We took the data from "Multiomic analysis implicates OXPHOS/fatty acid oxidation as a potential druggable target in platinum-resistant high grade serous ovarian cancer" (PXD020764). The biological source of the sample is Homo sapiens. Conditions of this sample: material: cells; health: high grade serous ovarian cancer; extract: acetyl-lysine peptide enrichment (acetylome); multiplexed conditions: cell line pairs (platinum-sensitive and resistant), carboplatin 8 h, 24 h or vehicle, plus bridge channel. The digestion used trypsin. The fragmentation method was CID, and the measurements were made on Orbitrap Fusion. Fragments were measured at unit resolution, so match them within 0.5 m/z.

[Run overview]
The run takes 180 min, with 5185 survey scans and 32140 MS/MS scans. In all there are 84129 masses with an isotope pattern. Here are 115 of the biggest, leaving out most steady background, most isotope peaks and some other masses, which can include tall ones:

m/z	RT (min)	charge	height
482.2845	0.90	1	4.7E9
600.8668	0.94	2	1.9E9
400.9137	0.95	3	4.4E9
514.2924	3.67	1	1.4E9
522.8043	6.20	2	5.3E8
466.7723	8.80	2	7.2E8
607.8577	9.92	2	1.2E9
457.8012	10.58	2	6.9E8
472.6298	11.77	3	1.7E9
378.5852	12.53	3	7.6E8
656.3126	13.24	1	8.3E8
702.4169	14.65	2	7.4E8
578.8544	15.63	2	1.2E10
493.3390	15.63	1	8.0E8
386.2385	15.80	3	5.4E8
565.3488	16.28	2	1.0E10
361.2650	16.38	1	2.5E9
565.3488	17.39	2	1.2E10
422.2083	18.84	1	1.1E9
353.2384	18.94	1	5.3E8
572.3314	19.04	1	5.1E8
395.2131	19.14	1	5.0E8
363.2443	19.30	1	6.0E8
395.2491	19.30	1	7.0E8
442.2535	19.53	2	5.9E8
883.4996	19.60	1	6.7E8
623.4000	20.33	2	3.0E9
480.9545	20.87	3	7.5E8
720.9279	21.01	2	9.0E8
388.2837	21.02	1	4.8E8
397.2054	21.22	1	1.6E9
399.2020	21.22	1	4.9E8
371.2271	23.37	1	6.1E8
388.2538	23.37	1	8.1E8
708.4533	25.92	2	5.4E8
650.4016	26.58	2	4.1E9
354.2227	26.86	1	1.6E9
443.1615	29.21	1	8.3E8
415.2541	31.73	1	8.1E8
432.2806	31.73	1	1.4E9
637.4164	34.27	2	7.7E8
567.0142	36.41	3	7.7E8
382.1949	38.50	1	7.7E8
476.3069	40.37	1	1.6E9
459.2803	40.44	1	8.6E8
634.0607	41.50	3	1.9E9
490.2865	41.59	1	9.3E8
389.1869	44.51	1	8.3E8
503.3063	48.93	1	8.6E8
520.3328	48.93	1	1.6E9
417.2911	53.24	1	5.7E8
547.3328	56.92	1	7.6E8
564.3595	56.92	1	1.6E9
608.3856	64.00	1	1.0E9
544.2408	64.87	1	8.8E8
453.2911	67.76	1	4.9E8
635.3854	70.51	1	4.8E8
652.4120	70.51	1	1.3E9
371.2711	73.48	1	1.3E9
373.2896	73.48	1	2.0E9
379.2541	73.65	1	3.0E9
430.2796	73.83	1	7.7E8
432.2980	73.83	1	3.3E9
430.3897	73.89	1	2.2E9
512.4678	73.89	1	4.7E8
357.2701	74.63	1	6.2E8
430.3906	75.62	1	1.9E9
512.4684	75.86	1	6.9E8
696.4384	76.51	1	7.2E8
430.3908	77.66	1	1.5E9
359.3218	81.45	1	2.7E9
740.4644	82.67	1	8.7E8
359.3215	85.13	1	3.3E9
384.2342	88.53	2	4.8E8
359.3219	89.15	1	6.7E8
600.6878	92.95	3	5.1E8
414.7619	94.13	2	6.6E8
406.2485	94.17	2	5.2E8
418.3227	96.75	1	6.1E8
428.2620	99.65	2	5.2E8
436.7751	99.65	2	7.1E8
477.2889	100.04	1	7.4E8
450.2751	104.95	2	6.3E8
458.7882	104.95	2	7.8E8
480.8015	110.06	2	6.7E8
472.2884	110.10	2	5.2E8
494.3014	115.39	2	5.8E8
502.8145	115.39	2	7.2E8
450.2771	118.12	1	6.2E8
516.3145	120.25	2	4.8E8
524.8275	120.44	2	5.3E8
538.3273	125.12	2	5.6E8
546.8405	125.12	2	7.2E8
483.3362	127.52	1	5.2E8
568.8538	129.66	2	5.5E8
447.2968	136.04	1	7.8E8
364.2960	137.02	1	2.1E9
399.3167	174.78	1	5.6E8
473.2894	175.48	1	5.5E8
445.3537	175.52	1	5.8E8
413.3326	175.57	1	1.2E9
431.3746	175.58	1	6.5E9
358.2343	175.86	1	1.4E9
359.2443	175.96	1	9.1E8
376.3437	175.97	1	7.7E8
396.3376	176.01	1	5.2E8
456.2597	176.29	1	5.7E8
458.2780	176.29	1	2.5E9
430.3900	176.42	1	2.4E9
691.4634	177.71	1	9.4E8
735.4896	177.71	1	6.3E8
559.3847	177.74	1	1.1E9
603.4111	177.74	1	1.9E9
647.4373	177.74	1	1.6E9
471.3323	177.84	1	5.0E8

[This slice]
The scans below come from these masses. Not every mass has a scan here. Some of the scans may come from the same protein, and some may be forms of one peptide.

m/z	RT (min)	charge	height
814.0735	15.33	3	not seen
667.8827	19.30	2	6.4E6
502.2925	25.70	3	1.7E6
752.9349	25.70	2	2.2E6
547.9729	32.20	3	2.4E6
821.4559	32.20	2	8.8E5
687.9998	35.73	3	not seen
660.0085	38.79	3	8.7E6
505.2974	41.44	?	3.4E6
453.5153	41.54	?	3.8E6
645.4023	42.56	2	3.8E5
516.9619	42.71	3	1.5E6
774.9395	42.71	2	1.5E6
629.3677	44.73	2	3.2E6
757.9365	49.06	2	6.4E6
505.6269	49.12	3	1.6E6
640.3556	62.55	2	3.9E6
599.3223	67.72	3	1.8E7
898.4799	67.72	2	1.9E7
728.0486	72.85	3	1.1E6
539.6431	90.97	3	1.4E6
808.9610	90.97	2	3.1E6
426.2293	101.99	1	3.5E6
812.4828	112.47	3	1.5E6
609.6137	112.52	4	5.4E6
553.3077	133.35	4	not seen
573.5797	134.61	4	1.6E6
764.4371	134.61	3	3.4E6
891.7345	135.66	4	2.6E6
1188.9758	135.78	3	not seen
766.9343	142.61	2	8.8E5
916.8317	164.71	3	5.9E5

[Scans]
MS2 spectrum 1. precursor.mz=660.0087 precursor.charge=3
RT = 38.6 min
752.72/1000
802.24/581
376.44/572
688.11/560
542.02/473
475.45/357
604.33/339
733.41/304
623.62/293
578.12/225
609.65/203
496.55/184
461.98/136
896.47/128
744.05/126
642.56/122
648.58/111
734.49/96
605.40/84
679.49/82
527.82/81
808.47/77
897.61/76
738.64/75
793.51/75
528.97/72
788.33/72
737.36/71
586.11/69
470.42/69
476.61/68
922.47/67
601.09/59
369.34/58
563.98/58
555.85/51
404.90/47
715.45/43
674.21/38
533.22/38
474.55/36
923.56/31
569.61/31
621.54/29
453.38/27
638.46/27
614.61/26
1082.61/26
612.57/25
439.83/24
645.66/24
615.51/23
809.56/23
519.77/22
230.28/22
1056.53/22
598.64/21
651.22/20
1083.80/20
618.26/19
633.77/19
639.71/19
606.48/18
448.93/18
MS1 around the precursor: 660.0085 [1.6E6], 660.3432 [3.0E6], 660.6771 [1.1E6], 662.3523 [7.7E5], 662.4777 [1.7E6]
First choice: (tmt)-HELQANC(cam)YEEVK(tmt)
P(correct): 99%
Protein: Cofilin-1 (CFL1, P23528)
Ions assigned: 376.44 y1; 475.45 y2; 604.33 y3; 733.41 y4; 896.47 y5; 1056.53 y6; 586.11 y7^2; 621.54 y8^2; 496.55 b2; 609.65 b3; 737.36 b4; 369.34 b4^2; 808.47 b5; 404.90 b5^2; 922.47 b6; 461.98 b6^2; 1082.61 b7; 542.02 b7^2; 623.62 b8^2; 688.11 b9^2; 752.72 b10^2; 802.24 b11^2; 715.45 y4-H2O; 476.61 y2 iso1; 605.40 y3 iso1; 734.49 y4 iso1; 809.56 b5 iso1; 897.61 y5 iso1; 923.56 b6 iso1; 1083.80 b7 iso1

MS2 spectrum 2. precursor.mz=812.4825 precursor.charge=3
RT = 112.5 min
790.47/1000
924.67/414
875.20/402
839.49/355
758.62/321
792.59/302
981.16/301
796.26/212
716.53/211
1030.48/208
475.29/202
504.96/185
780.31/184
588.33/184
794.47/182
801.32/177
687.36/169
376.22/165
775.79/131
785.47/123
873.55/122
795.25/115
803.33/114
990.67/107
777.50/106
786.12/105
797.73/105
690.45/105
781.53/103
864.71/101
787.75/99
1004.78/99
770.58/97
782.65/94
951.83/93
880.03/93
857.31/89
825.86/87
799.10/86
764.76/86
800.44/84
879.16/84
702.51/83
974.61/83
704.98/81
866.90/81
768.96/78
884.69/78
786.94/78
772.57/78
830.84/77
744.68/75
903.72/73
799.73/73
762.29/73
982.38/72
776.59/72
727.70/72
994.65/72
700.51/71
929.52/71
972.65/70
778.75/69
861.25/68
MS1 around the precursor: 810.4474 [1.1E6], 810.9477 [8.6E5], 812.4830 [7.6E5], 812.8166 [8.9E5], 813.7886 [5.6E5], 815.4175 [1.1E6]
First choice: (tmt)-ILPHHQNTGGFFVAVLVK(tmt)
P(correct): 99%
Protein: RNA cytosine C(5)-methyltransferase NSUN2 (NSUN2, Q08J23)
Ions assigned: 376.22 y1; 475.29 y2; 588.33 y3; 687.36 y4; 758.62 y5; 873.55 y14^2; 990.67 y16^2; 690.45 b4; 716.53 b11^2; 839.49 b13^2; 875.20 b14^2; 924.67 b15^2; 981.16 b16^2; 1030.48 b17^2

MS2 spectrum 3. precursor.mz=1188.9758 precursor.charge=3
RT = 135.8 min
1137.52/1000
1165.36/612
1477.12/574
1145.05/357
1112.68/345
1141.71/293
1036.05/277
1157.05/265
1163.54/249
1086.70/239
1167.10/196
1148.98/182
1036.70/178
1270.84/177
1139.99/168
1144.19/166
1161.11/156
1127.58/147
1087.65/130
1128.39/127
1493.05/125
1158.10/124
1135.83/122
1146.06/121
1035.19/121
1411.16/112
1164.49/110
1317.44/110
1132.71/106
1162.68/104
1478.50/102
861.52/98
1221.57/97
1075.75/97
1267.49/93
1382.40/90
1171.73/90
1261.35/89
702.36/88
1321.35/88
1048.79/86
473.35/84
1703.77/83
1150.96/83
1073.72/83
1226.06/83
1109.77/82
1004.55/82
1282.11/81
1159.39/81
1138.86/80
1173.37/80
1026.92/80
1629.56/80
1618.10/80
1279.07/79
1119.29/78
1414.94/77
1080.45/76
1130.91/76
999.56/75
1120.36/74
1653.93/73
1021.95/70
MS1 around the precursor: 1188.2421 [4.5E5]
First choice: (tmt)-THLYGSLLYYLQIAQRPDEPDTLEAAK(tmt) at M+1
P(correct): 50%
Alternative assignments: another sequence or form - 50%
Protein: Nuclear pore complex protein Nup205 (NUP205, Q92621), if the peptide is right
Ions assigned: 861.52 y6; 1073.72 y8; 1317.44 y10; 1414.94 y11; 1144.19 y18^2; 1226.06 y19^2; 1282.11 y20^2; 1382.40 y22^2; 1411.16 y23^2; 1075.75 b16^2; 1086.70 a8; 1653.93 a12

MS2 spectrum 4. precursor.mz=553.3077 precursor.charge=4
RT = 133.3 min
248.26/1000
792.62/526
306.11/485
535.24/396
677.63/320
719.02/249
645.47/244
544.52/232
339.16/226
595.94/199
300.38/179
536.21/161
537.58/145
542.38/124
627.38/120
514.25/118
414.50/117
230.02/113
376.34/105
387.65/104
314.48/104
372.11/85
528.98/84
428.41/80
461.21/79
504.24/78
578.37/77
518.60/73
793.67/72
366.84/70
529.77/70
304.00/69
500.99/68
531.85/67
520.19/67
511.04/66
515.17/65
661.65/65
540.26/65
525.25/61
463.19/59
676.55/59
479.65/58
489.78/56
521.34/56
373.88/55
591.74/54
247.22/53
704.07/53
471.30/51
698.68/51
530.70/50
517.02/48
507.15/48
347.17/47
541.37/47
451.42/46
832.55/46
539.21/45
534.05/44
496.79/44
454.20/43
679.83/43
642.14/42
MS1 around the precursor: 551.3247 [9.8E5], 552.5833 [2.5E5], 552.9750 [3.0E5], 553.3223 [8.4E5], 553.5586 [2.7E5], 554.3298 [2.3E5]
First choice: (tmt)-HFIFFVQEFNLIDRR
P(correct): 95%
Protein: MOB kinase activator 1A (MOB1A, Q9H8S9) (or a close relative)
Ions assigned: 531.85 y8^2; 595.94 y9^2; 645.47 y10^2; 719.02 y11^2; 792.62 y12^2; 528.98 y12^3; 514.25 b2; 627.38 b3; 314.48 b3^2; 387.65 b4^2; 542.38 y4-NH3; 339.16 a1

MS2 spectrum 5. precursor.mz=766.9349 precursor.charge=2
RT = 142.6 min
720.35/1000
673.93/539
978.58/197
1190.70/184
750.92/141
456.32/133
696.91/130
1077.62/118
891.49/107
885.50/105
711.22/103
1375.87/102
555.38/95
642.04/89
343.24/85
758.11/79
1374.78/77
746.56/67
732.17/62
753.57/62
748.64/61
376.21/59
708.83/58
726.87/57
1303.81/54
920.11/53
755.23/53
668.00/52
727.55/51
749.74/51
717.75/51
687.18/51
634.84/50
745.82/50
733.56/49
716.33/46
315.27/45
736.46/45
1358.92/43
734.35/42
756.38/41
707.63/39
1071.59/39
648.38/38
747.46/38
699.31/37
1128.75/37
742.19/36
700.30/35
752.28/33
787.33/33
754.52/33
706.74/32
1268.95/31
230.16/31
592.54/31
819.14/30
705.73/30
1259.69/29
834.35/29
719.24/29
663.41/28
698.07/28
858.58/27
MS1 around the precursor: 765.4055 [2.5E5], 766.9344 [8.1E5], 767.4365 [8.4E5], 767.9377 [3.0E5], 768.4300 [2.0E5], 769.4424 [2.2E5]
First choice: (tmt)-LLVSGWWGMVR
P(correct): 99%
Protein: Delta(14)-sterol reductase TM7SF2 (TM7SF2, O76062)
Ions assigned: 648.38 y5; 834.35 y6; 891.49 y7; 978.58 y8; 1077.62 y9; 1190.70 y10; 343.24 b1; 456.32 b2; 555.38 b3; 699.31 b5; 885.50 b6; 1071.59 b7; 1128.75 b8; 1259.69 b9; 1358.92 b10; 315.27 a1

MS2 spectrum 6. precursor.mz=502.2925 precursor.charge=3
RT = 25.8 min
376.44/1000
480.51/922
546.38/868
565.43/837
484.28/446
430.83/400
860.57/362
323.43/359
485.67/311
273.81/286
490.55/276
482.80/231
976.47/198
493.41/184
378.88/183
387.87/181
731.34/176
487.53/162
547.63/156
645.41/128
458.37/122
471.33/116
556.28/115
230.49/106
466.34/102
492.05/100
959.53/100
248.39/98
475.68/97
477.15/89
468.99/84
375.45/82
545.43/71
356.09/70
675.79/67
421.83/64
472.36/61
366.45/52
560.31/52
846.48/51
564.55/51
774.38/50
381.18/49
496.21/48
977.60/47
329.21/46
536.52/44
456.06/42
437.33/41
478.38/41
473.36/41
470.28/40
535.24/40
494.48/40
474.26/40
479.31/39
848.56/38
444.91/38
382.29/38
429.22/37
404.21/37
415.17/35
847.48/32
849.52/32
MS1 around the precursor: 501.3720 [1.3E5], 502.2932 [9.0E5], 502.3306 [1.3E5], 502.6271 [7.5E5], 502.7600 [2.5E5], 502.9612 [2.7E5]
First choice: (tmt)-SSTPEEVK(ac)K(tmt)
P(correct): 98%
Protein: Cofilin-1 (CFL1, P23528)
Ions assigned: 546.38 y2; 273.81 y2^2; 645.41 y3; 323.43 y3^2; 387.87 y4^2; 404.21 b2; 731.34 b5; 860.57 b6; 430.83 b6^2; 959.53 b7; 480.51 b7^2; 565.43 b8^2; 378.88 y4-H2O^2; 471.33 b7-H2O^2; 556.28 b8-H2O^2; 376.44 y1 or a2

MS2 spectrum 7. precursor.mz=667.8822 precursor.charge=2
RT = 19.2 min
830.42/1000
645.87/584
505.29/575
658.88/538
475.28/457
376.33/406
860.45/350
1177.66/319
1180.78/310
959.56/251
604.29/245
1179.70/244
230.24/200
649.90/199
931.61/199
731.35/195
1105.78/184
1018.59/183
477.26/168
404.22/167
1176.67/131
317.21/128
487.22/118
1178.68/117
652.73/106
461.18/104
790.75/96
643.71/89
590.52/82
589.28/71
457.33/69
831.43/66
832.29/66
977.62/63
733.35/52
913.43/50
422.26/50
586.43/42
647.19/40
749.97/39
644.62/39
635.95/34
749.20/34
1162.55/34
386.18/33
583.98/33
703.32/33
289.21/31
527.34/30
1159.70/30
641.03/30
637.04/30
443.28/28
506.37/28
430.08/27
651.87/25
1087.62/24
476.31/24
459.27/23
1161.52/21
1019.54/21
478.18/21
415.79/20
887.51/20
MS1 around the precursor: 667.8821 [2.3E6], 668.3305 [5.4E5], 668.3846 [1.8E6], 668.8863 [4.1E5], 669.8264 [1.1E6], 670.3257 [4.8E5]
Against scan 6, this peptide measures about 170.11 Da lighter. Shared peaks include that scan's b2, b5, b6 and b7. Shifted by that mass: that scan's y2 to 376.33 (y1 here), y3 to 475.28 (y2 here).
First choice: (tmt)-SSTPEEVK(tmt)
P(correct): 99%
Protein: Cofilin-1 (CFL1, P23528)
Ions assigned: 376.33 y1; 475.28 y2; 604.29 y3; 733.35 y4; 830.42 y5; 415.79 y5^2; 931.61 y6; 1018.59 y7; 317.21 b1; 404.22 b2; 505.29 b3; 731.35 b5; 860.45 b6; 959.56 b7; 586.43 y3-H2O; 913.43 y6-H2O; 386.18 b2-H2O; 487.22 b3-H2O; 289.21 a1; 477.26 a3; 658.88 precursor-H2O^2; 476.31 y2 iso1; 506.37 b3 iso1; 831.43 y5 iso1; 1019.54 y7 iso1

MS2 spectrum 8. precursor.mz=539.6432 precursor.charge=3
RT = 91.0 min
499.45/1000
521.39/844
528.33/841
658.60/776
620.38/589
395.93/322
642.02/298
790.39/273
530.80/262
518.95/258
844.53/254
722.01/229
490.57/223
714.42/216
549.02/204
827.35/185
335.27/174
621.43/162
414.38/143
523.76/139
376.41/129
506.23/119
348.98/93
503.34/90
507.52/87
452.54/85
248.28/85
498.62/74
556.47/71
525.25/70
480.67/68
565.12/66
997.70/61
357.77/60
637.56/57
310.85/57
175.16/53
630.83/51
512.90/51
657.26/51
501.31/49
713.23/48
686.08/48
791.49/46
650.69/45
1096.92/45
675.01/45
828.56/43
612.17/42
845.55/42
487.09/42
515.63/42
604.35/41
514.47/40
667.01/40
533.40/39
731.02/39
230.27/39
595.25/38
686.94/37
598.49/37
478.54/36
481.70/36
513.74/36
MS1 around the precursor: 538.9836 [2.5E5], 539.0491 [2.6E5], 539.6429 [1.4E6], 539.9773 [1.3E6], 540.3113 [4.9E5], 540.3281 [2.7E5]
First choice: (tmt)-VINTGIK(ac)VWC(cam)R
P(correct): 99%
Protein: RNA cytosine C(5)-methyltransferase NSUN2 (NSUN2, Q08J23)
Ions assigned: 175.16 y1; 335.27 y2; 521.39 y3; 620.38 y4; 310.85 y4^2; 790.39 y5; 395.93 y5^2; 452.54 y6^2; 556.47 b3; 714.42 b5; 357.77 b5^2; 827.35 b6; 997.70 b7; 499.45 b7^2; 549.02 b8^2; 642.02 b9^2; 722.01 b10^2; 503.34 y3-H2O; 490.57 b7-H2O^2; 528.33 a3; 414.38 a2 or b6^2; 621.43 y4 iso1; 791.49 y5 iso1

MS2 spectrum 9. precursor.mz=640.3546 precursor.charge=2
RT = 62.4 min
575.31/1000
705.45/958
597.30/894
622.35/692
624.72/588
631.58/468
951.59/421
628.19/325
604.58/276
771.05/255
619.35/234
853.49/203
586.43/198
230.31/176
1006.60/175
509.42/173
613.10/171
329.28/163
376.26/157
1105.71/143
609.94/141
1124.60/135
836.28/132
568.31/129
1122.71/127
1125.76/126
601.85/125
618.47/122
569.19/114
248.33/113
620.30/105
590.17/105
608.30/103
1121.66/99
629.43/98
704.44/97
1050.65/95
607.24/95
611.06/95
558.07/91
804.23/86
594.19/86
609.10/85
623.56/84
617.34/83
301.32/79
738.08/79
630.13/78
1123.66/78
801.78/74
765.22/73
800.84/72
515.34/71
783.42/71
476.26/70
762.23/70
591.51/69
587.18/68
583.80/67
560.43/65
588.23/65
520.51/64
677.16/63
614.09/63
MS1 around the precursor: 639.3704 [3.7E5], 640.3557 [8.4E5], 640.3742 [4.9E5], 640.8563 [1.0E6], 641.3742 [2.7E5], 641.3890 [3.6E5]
First choice: (tmt)-VFNDMK(ac)VR
P(correct): 99%
Protein: Cofilin-1 (CFL1, P23528) (or a close relative)
Ions assigned: 575.31 y4; 804.23 y6; 951.59 y7; 329.28 b1; 590.17 b3; 705.45 b4; 1006.60 b6; 1105.71 b7; 301.32 a1; 631.58 precursor-H2O^2

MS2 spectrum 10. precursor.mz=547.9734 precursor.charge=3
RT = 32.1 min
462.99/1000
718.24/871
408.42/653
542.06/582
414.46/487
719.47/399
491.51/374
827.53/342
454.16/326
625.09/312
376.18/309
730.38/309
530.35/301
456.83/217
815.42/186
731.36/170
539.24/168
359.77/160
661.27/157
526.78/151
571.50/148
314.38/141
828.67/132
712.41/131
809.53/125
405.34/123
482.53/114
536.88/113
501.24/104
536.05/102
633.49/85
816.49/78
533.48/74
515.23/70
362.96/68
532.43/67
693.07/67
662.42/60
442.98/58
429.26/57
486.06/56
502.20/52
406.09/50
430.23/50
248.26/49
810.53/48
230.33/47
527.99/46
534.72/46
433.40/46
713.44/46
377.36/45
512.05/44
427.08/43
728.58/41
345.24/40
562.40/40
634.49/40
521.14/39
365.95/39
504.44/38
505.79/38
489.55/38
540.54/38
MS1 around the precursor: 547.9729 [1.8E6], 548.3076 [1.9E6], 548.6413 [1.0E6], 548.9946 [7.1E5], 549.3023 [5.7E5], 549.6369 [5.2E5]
First choice: (tmt)-DGVC(cam)GPPPSK(ac)K(tmt)
P(correct): 99%
Protein: RNA cytosine C(5)-methyltransferase NSUN2 (NSUN2, Q08J23)
Ions assigned: 376.18 y1; 633.49 y3; 730.38 y4; 827.53 y5; 462.99 y6^2; 491.51 y7^2; 571.50 y8^2; 345.24 b1; 501.24 b3; 661.27 b4; 718.24 b5; 359.77 b5^2; 815.42 b6; 408.42 b6^2; 456.83 b7^2; 712.41 y4-H2O; 405.34 y5-H2O^2; 414.46 y5^2 or y9^3; 542.06 precursor-H2O^3; 377.36 y1 iso1; 634.49 y3 iso1; 662.42 b4 iso1; 731.36 y4 iso1; 816.49 b6 iso1; 828.67 y5 iso1

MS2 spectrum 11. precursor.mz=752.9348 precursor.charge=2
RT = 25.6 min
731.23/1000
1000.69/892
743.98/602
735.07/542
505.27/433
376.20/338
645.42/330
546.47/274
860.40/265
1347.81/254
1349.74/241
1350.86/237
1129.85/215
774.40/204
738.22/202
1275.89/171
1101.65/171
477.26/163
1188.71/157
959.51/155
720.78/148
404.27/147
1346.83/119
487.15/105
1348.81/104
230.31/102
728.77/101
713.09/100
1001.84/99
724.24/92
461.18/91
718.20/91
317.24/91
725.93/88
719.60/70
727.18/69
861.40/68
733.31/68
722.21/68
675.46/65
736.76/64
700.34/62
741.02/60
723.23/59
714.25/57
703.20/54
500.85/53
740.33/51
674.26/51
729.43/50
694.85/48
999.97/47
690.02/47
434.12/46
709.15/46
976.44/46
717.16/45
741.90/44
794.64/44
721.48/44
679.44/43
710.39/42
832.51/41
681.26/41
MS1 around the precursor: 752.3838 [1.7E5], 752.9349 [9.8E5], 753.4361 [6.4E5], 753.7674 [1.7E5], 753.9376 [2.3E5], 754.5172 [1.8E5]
Same neutral mass as scan 6, at another charge and at about the same time. Shared peaks include that scan's b2, b5, b6, b7, y2 and y3.
First choice: (tmt)-SSTPEEVK(ac)K(tmt)
P(correct): 99%
Protein: Cofilin-1 (CFL1, P23528)
Ions assigned: 546.47 y2; 645.42 y3; 774.40 y4; 1000.69 y6; 500.85 y6^2; 1101.65 y7; 1188.71 y8; 317.24 b1; 404.27 b2; 505.27 b3; 731.23 b5; 860.40 b6; 959.51 b7; 487.15 b3-H2O; 477.26 a3; 832.51 a6; 376.20 y1 or a2; 743.98 precursor-H2O^2; 861.40 b6 iso1; 1001.84 y6 iso1

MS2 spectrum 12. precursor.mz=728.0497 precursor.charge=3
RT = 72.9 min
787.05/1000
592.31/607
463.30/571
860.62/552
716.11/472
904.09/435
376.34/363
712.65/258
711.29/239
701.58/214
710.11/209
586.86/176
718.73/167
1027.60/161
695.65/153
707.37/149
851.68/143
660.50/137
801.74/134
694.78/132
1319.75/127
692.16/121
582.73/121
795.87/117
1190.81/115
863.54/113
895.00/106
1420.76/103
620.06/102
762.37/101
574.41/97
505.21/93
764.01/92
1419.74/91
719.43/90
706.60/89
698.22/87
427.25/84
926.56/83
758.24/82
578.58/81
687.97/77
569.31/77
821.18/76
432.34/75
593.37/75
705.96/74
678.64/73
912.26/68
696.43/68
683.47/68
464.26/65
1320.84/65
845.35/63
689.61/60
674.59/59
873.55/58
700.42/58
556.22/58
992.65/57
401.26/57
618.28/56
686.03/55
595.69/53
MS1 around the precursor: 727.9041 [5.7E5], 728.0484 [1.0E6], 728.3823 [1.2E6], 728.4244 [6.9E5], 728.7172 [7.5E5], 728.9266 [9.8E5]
First choice: (tmt)-YALYDATYETK(ac)ESK(tmt)
P(correct): 99%
Protein: Cofilin-1 (CFL1, P23528) (or a close relative)
Ions assigned: 376.34 y1; 463.30 y2; 592.31 y3; 762.37 y4; 863.54 y5; 432.34 y5^2; 992.65 y6; 578.58 y7^2; 926.56 b6; 1027.60 b7; 1190.81 b8; 1319.75 b9; 660.50 b9^2; 1420.76 b10; 711.29 b10^2; 795.87 b11^2; 904.09 b13^2; 574.41 y3-H2O; 569.31 y7-H2O^2; 620.06 y8-H2O^2; 586.86 b8-H2O^2; 787.05 b11-H2O^2; 593.37 y3 iso1; 1320.84 b9 iso1

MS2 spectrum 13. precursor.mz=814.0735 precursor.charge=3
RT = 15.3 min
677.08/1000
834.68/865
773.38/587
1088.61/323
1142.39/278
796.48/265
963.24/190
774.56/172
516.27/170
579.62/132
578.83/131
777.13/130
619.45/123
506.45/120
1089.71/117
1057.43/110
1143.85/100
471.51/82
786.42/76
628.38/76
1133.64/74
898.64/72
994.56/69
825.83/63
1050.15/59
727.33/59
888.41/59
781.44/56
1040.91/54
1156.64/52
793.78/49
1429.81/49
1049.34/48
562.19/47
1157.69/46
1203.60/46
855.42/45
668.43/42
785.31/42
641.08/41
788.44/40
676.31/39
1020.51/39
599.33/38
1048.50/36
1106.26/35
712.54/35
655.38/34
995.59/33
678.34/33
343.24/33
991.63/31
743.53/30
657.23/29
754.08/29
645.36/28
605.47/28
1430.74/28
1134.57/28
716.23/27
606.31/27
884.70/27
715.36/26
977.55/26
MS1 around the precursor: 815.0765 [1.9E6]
First choice: (tmt)-LQQQQRPEDAEDGAEGGGK(ac)R
P(correct): 99%
Protein: RNA cytosine C(5)-methyltransferase NSUN2 (NSUN2, Q08J23)
Ions assigned: 516.27 y5; 645.36 y6; 773.38 y8; 888.41 y9; 1088.61 y11; 1203.60 y12; 1429.81 y14; 715.36 y14^2; 343.24 b1; 599.33 b3; 727.33 b4; 855.42 b5; 506.45 b6^2; 619.45 b8^2; 677.08 b9^2; 712.54 b10^2; 777.13 b11^2; 834.68 b12^2; 898.64 b14^2; 963.24 b15^2; 991.63 b16^2; 1048.50 b18^2; 1133.64 b19^2; 628.38 y6-NH3; 994.56 b6-NH3; 471.51 b2 or y14-H2O^3; 774.56 y8 iso1; 995.59 b6-NH3 iso1; 1089.71 y11 iso1; 1430.74 y14 iso1

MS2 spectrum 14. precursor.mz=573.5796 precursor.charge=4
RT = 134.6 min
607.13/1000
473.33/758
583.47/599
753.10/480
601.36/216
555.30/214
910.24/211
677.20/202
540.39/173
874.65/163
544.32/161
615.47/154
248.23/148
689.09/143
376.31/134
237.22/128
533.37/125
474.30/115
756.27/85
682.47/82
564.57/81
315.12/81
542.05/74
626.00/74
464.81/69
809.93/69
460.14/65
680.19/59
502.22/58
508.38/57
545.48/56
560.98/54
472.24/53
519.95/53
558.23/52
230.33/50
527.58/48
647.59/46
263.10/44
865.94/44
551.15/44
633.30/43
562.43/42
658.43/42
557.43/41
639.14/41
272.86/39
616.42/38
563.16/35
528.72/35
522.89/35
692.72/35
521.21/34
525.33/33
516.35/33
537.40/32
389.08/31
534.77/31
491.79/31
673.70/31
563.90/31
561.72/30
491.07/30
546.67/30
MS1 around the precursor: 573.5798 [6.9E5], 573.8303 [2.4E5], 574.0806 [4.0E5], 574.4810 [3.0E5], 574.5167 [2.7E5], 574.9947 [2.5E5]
First choice: (tmt)-LQHVLVYFFQNEAPK(tmt)
P(correct): 99%
Protein: Ubiquitin carboxyl-terminal hydrolase 28 (USP28, Q96RU2)
Ions assigned: 376.31 y1; 473.33 y2; 237.22 y2^2; 544.32 y3; 615.47 b8^2; 689.09 b9^2; 753.10 b10^2; 874.65 b12^2; 910.24 b13^2; 315.12 a1; 474.30 y2 iso1; 545.48 y3 iso1

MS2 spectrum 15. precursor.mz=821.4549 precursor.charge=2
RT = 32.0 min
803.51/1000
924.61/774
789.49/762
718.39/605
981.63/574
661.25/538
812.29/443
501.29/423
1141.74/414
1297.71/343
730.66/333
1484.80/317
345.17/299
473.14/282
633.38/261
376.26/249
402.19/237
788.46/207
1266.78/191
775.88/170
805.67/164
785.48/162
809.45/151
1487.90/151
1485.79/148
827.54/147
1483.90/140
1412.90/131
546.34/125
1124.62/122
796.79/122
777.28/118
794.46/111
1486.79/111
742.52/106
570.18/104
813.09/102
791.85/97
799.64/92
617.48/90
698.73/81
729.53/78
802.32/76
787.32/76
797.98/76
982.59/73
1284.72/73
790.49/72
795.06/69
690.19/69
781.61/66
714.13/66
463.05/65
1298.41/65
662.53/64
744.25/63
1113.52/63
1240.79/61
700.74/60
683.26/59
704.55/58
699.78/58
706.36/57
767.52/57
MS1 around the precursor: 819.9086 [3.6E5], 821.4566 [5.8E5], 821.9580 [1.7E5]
Same neutral mass as scan 10, in a different charge state and at about the same time. Recurring here: scan 10's b3, b4, b5, y1, y3, y4, y5 and y6^2.
First choice: (tmt)-DGVC(cam)GPPPSK(ac)K(tmt)
P(correct): 99%
Protein: RNA cytosine C(5)-methyltransferase NSUN2 (NSUN2, Q08J23)
Ions assigned: 376.26 y1; 546.34 y2; 633.38 y3; 730.66 y4; 827.54 y5; 924.61 y6; 463.05 y6^2; 981.63 y7; 1141.74 y8; 1240.79 y9; 1297.71 y10; 345.17 b1; 402.19 b2; 501.29 b3; 661.25 b4; 718.39 b5; 1266.78 b10; 809.45 y5-H2O; 1124.62 y8-NH3; 787.32 a6; 812.29 precursor-H2O^2; 982.59 y7 iso1

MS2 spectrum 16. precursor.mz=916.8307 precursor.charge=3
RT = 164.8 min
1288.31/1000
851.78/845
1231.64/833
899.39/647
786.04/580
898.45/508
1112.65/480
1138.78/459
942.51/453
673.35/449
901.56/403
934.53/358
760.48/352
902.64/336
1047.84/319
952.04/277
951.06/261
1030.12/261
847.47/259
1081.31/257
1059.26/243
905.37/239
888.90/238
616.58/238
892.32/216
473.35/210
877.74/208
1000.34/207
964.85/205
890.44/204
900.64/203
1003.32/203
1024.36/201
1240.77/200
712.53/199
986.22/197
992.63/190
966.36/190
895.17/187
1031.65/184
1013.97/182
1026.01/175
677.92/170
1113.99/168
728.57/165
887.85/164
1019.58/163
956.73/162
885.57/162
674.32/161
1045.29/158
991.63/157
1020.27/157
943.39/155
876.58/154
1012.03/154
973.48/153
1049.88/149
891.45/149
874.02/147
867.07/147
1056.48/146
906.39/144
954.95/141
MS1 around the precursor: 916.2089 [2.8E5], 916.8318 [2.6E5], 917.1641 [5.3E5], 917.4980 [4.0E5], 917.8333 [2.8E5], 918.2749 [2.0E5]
First choice: (tmt)-TYSFLTAVQGGSFILSSSGSQLIR
P(correct): 99%
Protein: Nuclear pore complex protein Nup133 (NUP133, Q8WUM0)
Ions assigned: 673.35 y6; 760.48 y7; 847.47 y8; 934.53 y9; 942.51 b6; 1112.65 b8; 1240.77 b9; 851.78 b14^2; 1231.64 b22^2; 712.53 b12-H2O^2; 786.04 b13-H2O^2; 986.22 b17-H2O^2; 674.32 y6 iso1; 943.39 b6 iso1

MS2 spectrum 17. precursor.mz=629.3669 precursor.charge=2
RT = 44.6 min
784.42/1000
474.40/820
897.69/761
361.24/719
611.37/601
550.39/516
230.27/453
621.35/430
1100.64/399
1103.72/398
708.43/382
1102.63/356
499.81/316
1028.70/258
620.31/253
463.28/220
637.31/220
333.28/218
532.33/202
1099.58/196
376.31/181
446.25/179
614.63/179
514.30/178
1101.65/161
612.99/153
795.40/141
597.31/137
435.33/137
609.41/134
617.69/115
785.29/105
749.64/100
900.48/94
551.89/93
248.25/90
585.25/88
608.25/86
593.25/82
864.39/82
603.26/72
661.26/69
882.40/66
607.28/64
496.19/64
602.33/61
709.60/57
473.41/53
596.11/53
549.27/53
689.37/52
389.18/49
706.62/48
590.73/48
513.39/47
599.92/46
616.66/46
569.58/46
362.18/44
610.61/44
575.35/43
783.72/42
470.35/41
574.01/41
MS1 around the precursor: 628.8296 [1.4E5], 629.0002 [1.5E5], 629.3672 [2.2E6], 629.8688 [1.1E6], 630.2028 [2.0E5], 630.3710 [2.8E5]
First choice: (tmt)-MIYASSK(tmt)
P(correct): 99%
Protein: Cofilin-1 (CFL1, P23528) (or a close relative)
Ions assigned: 376.31 y1; 463.28 y2; 550.39 y3; 621.35 y4; 784.42 y5; 897.69 y6; 361.24 b1; 474.40 b2; 637.31 b3; 708.43 b4; 795.40 b5; 882.40 b6; 532.33 y3-H2O; 864.39 b6-H2O; 333.28 a1; 609.41 a3; 446.25 a2 or y2-NH3; 362.18 b1 iso1; 709.60 b4 iso1; 785.29 y5 iso1

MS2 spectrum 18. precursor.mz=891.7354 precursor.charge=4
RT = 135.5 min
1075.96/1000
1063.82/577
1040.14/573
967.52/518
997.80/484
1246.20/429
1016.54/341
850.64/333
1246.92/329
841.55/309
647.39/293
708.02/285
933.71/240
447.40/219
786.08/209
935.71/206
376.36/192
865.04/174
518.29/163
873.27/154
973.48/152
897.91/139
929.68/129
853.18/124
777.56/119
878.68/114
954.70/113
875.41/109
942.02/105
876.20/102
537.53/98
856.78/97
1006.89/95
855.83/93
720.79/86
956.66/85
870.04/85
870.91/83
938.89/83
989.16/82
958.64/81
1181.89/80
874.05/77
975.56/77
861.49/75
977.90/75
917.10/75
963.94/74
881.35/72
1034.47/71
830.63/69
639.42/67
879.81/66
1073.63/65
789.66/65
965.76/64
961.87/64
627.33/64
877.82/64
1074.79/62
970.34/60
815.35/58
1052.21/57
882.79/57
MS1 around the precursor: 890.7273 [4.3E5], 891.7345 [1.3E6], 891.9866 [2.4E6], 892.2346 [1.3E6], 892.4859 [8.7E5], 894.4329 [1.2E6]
First choice: (tmt)-THLYGSLLYYLQIAQRPDEPDTLEAAK(tmt)
P(correct): 99%
Protein: Nuclear pore complex protein Nup205 (NUP205, Q92621)
Ions assigned: 376.36 y1; 447.40 y2; 518.29 y3; 647.39 y4; 861.49 y6; 1073.63 y8; 537.53 y8^2; 708.02 y11^2; 786.08 y12^2; 942.02 y15^2; 639.42 b9^2; 777.56 b11^2; 841.55 b12^2; 897.91 b13^2; 933.71 b14^2; 997.80 b15^2; 1075.96 b16^2; 1181.89 b18^2; 1246.20 b19^2; 935.71 b22^3; 1016.54 b24^3; 1040.14 b25^3; 1063.82 b26^3; 958.64 y7-H2O; 973.48 b23^3 or a7

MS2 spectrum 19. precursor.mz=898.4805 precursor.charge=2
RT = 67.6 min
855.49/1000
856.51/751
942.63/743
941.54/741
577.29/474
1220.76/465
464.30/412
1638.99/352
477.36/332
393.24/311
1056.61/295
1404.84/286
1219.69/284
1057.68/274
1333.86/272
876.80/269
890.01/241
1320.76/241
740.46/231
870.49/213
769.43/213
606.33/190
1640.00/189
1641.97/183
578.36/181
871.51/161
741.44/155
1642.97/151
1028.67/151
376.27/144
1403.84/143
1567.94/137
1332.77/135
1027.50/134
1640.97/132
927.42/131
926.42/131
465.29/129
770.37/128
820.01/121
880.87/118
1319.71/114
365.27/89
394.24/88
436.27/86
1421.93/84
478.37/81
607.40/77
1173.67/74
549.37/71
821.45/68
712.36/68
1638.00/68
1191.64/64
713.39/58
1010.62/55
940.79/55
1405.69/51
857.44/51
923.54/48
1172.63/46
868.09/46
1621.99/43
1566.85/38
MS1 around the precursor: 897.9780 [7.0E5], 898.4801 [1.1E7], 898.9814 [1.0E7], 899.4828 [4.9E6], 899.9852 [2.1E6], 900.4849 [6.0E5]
Compared with scan 12, this peptide measures about 386.18 Da lighter. Recurring here: scan 12's b6, b7, b9 and y1. Shifted by that mass: that scan's y5 to 477.36 (y2 here), y6 to 606.33 (y3 here).
First choice: (tmt)-YALYDATYETK(tmt)
P(correct): 99%
Protein: Cofilin-1 (CFL1, P23528) (or a close relative)
Ions assigned: 376.27 y1; 477.36 y2; 606.33 y3; 769.43 y4; 870.49 y5; 941.54 y6; 1056.61 y7; 1219.69 y8; 1332.77 y9; 1403.84 y10; 393.24 b1; 464.30 b2; 577.29 b3; 740.46 b4; 855.49 b5; 926.42 b6; 1027.50 b7; 1319.71 b9; 923.54 y6-H2O; 1010.62 b7-NH3; 1172.63 b8-H2O; 1173.67 b8-NH3; 365.27 a1; 436.27 a2; 549.37 a3; 712.36 a4; 394.24 b1 iso1; 465.29 b2 iso1; 478.37 y2 iso1; 578.36 b3 iso1; 607.40 y3 iso1; 770.37 y4 iso1

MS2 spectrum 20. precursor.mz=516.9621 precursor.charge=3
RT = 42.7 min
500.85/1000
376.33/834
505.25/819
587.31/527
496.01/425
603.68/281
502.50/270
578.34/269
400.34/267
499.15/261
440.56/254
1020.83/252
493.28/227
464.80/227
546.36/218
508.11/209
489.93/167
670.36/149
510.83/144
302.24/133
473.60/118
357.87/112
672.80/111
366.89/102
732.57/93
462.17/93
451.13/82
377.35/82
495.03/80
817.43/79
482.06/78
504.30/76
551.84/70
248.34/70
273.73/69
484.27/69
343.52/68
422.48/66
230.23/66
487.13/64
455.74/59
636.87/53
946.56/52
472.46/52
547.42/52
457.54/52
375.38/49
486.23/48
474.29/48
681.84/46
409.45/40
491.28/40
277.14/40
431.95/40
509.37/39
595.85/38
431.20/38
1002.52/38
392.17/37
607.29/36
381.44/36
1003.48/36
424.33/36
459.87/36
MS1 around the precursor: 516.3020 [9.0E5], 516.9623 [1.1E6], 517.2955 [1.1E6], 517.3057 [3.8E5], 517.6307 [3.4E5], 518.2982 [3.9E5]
First choice: (tmt)-LPTEM(ox)EGK(ac)K(tmt)
P(correct): 99%
Protein: Probable tRNA(His) guanylyltransferase (THG1L, Q9NWX6)
Ions assigned: 376.33 y1; 546.36 y2; 302.24 y3^2; 732.57 y4; 366.89 y4^2; 505.25 y6^2; 343.52 b1; 670.36 b4; 817.43 b5; 409.45 b5^2; 946.56 b6; 502.50 b7^2; 587.31 b8^2; 357.87 y4-H2O^2; 496.01 y6-H2O^2; 400.34 b5-H2O^2; 464.80 b6-H2O^2; 493.28 b7-H2O^2; 578.34 b8-H2O^2; 440.56 y5^2 or b2; 603.68 y3 or y8^2; 377.35 y1 iso1; 547.42 y2 iso1

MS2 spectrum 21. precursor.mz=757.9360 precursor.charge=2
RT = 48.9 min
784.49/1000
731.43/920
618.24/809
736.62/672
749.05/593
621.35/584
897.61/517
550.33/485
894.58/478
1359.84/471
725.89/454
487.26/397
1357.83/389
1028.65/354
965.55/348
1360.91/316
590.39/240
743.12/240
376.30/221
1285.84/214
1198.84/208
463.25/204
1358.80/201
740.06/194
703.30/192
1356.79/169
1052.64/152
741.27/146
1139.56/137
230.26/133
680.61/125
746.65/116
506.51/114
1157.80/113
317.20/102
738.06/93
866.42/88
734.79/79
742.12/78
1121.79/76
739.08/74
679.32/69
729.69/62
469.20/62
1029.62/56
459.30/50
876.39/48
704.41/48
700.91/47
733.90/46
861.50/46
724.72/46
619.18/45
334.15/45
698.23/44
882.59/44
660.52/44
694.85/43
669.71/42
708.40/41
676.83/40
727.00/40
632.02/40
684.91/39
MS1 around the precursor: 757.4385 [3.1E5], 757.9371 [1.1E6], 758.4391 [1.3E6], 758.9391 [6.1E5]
Compared with scan 17, the neutral mass is about 257.14 Da heavier. Recurring here: that scan's y1, y2, y3, y4, y5 and y6. Moved by the same mass: scan 17's b1 to 618.24 (b3 here), b2 to 731.43 (b4 here), b3 to 894.58 (b5 here), b4 to 965.55 (b6 here), b5 to 1052.64 (b7 here).
First choice: (tmt)-SK(ac)MIYASSK(tmt)
P(correct): 99%
Protein: Cofilin-1 (CFL1, P23528) (or a close relative)
Ions assigned: 376.30 y1; 463.25 y2; 550.33 y3; 621.35 y4; 784.49 y5; 897.61 y6; 1028.65 y7; 1198.84 y8; 317.20 b1; 487.26 b2; 618.24 b3; 731.43 b4; 894.58 b5; 965.55 b6; 1052.64 b7; 1139.56 b8; 469.20 b2-H2O; 876.39 b5-H2O; 1121.79 b8-H2O; 459.30 a2; 590.39 a3; 866.42 a5; 749.05 precursor-H2O^2; 619.18 b3 iso1; 1029.62 y7 iso1

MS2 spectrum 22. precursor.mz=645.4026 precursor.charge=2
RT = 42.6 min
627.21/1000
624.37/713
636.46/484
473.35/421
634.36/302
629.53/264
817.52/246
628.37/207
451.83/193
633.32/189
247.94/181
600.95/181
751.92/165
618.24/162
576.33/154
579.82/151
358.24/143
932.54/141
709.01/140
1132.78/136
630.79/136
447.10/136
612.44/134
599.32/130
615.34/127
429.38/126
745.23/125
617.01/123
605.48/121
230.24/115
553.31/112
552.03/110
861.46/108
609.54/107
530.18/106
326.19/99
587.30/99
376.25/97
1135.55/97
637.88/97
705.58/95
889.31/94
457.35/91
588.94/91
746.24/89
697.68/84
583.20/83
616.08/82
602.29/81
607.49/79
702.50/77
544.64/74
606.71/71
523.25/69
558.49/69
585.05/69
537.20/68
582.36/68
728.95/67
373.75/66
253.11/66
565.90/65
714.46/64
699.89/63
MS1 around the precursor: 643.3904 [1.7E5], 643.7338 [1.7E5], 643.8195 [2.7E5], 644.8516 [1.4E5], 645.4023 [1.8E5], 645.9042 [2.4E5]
First choice: (tmt)-QAFAK(ac)PK(tmt)
P(correct): 60%
Alternative assignments: another sequence or form - 40%
Protein: Twinfilin-2 (TWF2, Q6IBS0), if the peptide is right
Ions assigned: 376.25 y1; 473.35 y2; 714.46 y4; 861.46 y5; 932.54 y6; 358.24 b1; 429.38 b2; 576.33 b3; 817.52 b5; 558.49 b3-H2O; 636.46 precursor-H2O^2

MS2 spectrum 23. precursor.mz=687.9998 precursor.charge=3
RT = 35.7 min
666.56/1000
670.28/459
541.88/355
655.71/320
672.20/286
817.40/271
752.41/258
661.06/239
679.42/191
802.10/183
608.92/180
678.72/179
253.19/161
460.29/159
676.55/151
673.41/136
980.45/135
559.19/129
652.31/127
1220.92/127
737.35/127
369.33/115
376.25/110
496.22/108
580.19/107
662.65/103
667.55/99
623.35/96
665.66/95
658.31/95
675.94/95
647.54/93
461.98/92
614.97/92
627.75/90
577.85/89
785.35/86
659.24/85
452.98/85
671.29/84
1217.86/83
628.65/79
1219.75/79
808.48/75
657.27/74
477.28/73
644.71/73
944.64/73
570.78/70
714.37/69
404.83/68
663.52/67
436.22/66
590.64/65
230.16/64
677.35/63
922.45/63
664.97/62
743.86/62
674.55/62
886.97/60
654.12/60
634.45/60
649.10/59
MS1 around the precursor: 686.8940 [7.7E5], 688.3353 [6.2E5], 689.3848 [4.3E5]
Relative to scan 1, the neutral mass is about 83.97 Da heavier. The peaks in common include scan 1's b5, b5^2, b6, b6^2, b7^2, b8^2, b10^2 and b11^2. Shifted by that mass, divided by the ion's charge: that scan's y1 to 460.29 (y3 here), y2 to 559.19 (y4 here), y4 to 817.40 (y6 here), y5 to 980.45 (y7 here), y7^2 to 627.75 (y9^2 here).
First choice: (tmt)-HELQANC(cam)YEEVK(ac)DR
P(correct): 99%
Protein: Cofilin-1 (CFL1, P23528)
Ions assigned: 460.29 y3; 559.19 y4; 817.40 y6; 980.45 y7; 570.78 y8^2; 627.75 y9^2; 496.22 b2; 737.35 b4; 369.33 b4^2; 808.48 b5; 404.83 b5^2; 922.45 b6; 461.98 b6^2; 541.88 b7^2; 623.35 b8^2; 752.41 b10^2; 802.10 b11^2; 886.97 b12^2; 944.64 b13^2; 670.28 y5-H2O; 678.72 b9-H2O^2

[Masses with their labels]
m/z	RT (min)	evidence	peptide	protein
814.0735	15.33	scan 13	(tmt)-LQQQQRPEDAEDGAEGGGK(ac)R	NSUN2
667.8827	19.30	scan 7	(tmt)-SSTPEEVK(tmt)	CFL1
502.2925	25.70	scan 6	(tmt)-SSTPEEVK(ac)K(tmt)	CFL1
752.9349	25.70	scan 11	(tmt)-SSTPEEVK(ac)K(tmt)	CFL1
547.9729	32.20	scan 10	(tmt)-DGVC(cam)GPPPSK(ac)K(tmt)	NSUN2
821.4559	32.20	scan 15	(tmt)-DGVC(cam)GPPPSK(ac)K(tmt)	NSUN2
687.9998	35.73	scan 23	(tmt)-HELQANC(cam)YEEVK(ac)DR	CFL1
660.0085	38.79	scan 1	(tmt)-HELQANC(cam)YEEVK(tmt)	CFL1
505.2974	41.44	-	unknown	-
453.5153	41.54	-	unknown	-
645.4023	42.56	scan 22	(tmt)-QAFAK(ac)PK(tmt) (uncertain)	TWF2, if the peptide is right
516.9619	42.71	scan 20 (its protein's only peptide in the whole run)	(tmt)-LPTEM(ox)EGK(ac)K(tmt)	THG1L (rests on one peptide)
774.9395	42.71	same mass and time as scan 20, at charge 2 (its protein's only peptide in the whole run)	(tmt)-LPTEM(ox)EGK(ac)K(tmt)	THG1L (rests on one peptide)
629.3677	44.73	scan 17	(tmt)-MIYASSK(tmt)	CFL1 (or a close relative)
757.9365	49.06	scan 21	(tmt)-SK(ac)MIYASSK(tmt)	CFL1 (or a close relative)
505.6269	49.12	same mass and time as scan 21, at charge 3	(tmt)-SK(ac)MIYASSK(tmt)	CFL1 (or a close relative)
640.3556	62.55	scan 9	(tmt)-VFNDMK(ac)VR	CFL1 (or a close relative)
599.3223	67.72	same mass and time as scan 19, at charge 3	(tmt)-YALYDATYETK(tmt)	CFL1 (or a close relative)
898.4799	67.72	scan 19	(tmt)-YALYDATYETK(tmt)	CFL1 (or a close relative)
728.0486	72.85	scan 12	(tmt)-YALYDATYETK(ac)ESK(tmt)	CFL1 (or a close relative)
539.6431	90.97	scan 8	(tmt)-VINTGIK(ac)VWC(cam)R	NSUN2
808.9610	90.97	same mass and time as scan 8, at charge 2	(tmt)-VINTGIK(ac)VWC(cam)R	NSUN2
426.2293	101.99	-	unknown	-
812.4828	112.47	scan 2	(tmt)-ILPHHQNTGGFFVAVLVK(tmt)	NSUN2
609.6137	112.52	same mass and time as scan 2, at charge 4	(tmt)-ILPHHQNTGGFFVAVLVK(tmt)	NSUN2
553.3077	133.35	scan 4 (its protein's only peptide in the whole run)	(tmt)-HFIFFVQEFNLIDRR	MOB1A (or a close relative) (rests on one peptide)
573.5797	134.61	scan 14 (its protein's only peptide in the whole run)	(tmt)-LQHVLVYFFQNEAPK(tmt)	USP28 (rests on one peptide)
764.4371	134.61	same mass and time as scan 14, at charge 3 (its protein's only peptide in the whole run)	(tmt)-LQHVLVYFFQNEAPK(tmt)	USP28 (rests on one peptide)
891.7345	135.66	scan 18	(tmt)-THLYGSLLYYLQIAQRPDEPDTLEAAK(tmt)	NUP205
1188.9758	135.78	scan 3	(tmt)-THLYGSLLYYLQIAQRPDEPDTLEAAK(tmt) at M+1 (uncertain)	NUP205, if the peptide is right
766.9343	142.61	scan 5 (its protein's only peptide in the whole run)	(tmt)-LLVSGWWGMVR	TM7SF2 (rests on one peptide)
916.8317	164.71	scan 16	(tmt)-TYSFLTAVQGGSFILSSSGSQLIR	NUP133

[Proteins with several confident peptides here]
- Scans 1, 6, 7, 9, 11, 12, 17, 19, 21 and 23: 9 peptides of Cofilin-1 (CFL1, P23528). These scans cover residues 14-21, 23-31, 82-95, 113-121 and 133-146 of its 166 residues. 5 of the peptides could also come from a close relative.
- Scans 2, 8, 10, 13 and 15: 4 peptides of RNA cytosine C(5)-methyltransferase NSUN2 (NSUN2, Q08J23). These scans cover residues 10-29, 412-429, 499-509 and 580-590 of its 767 residues.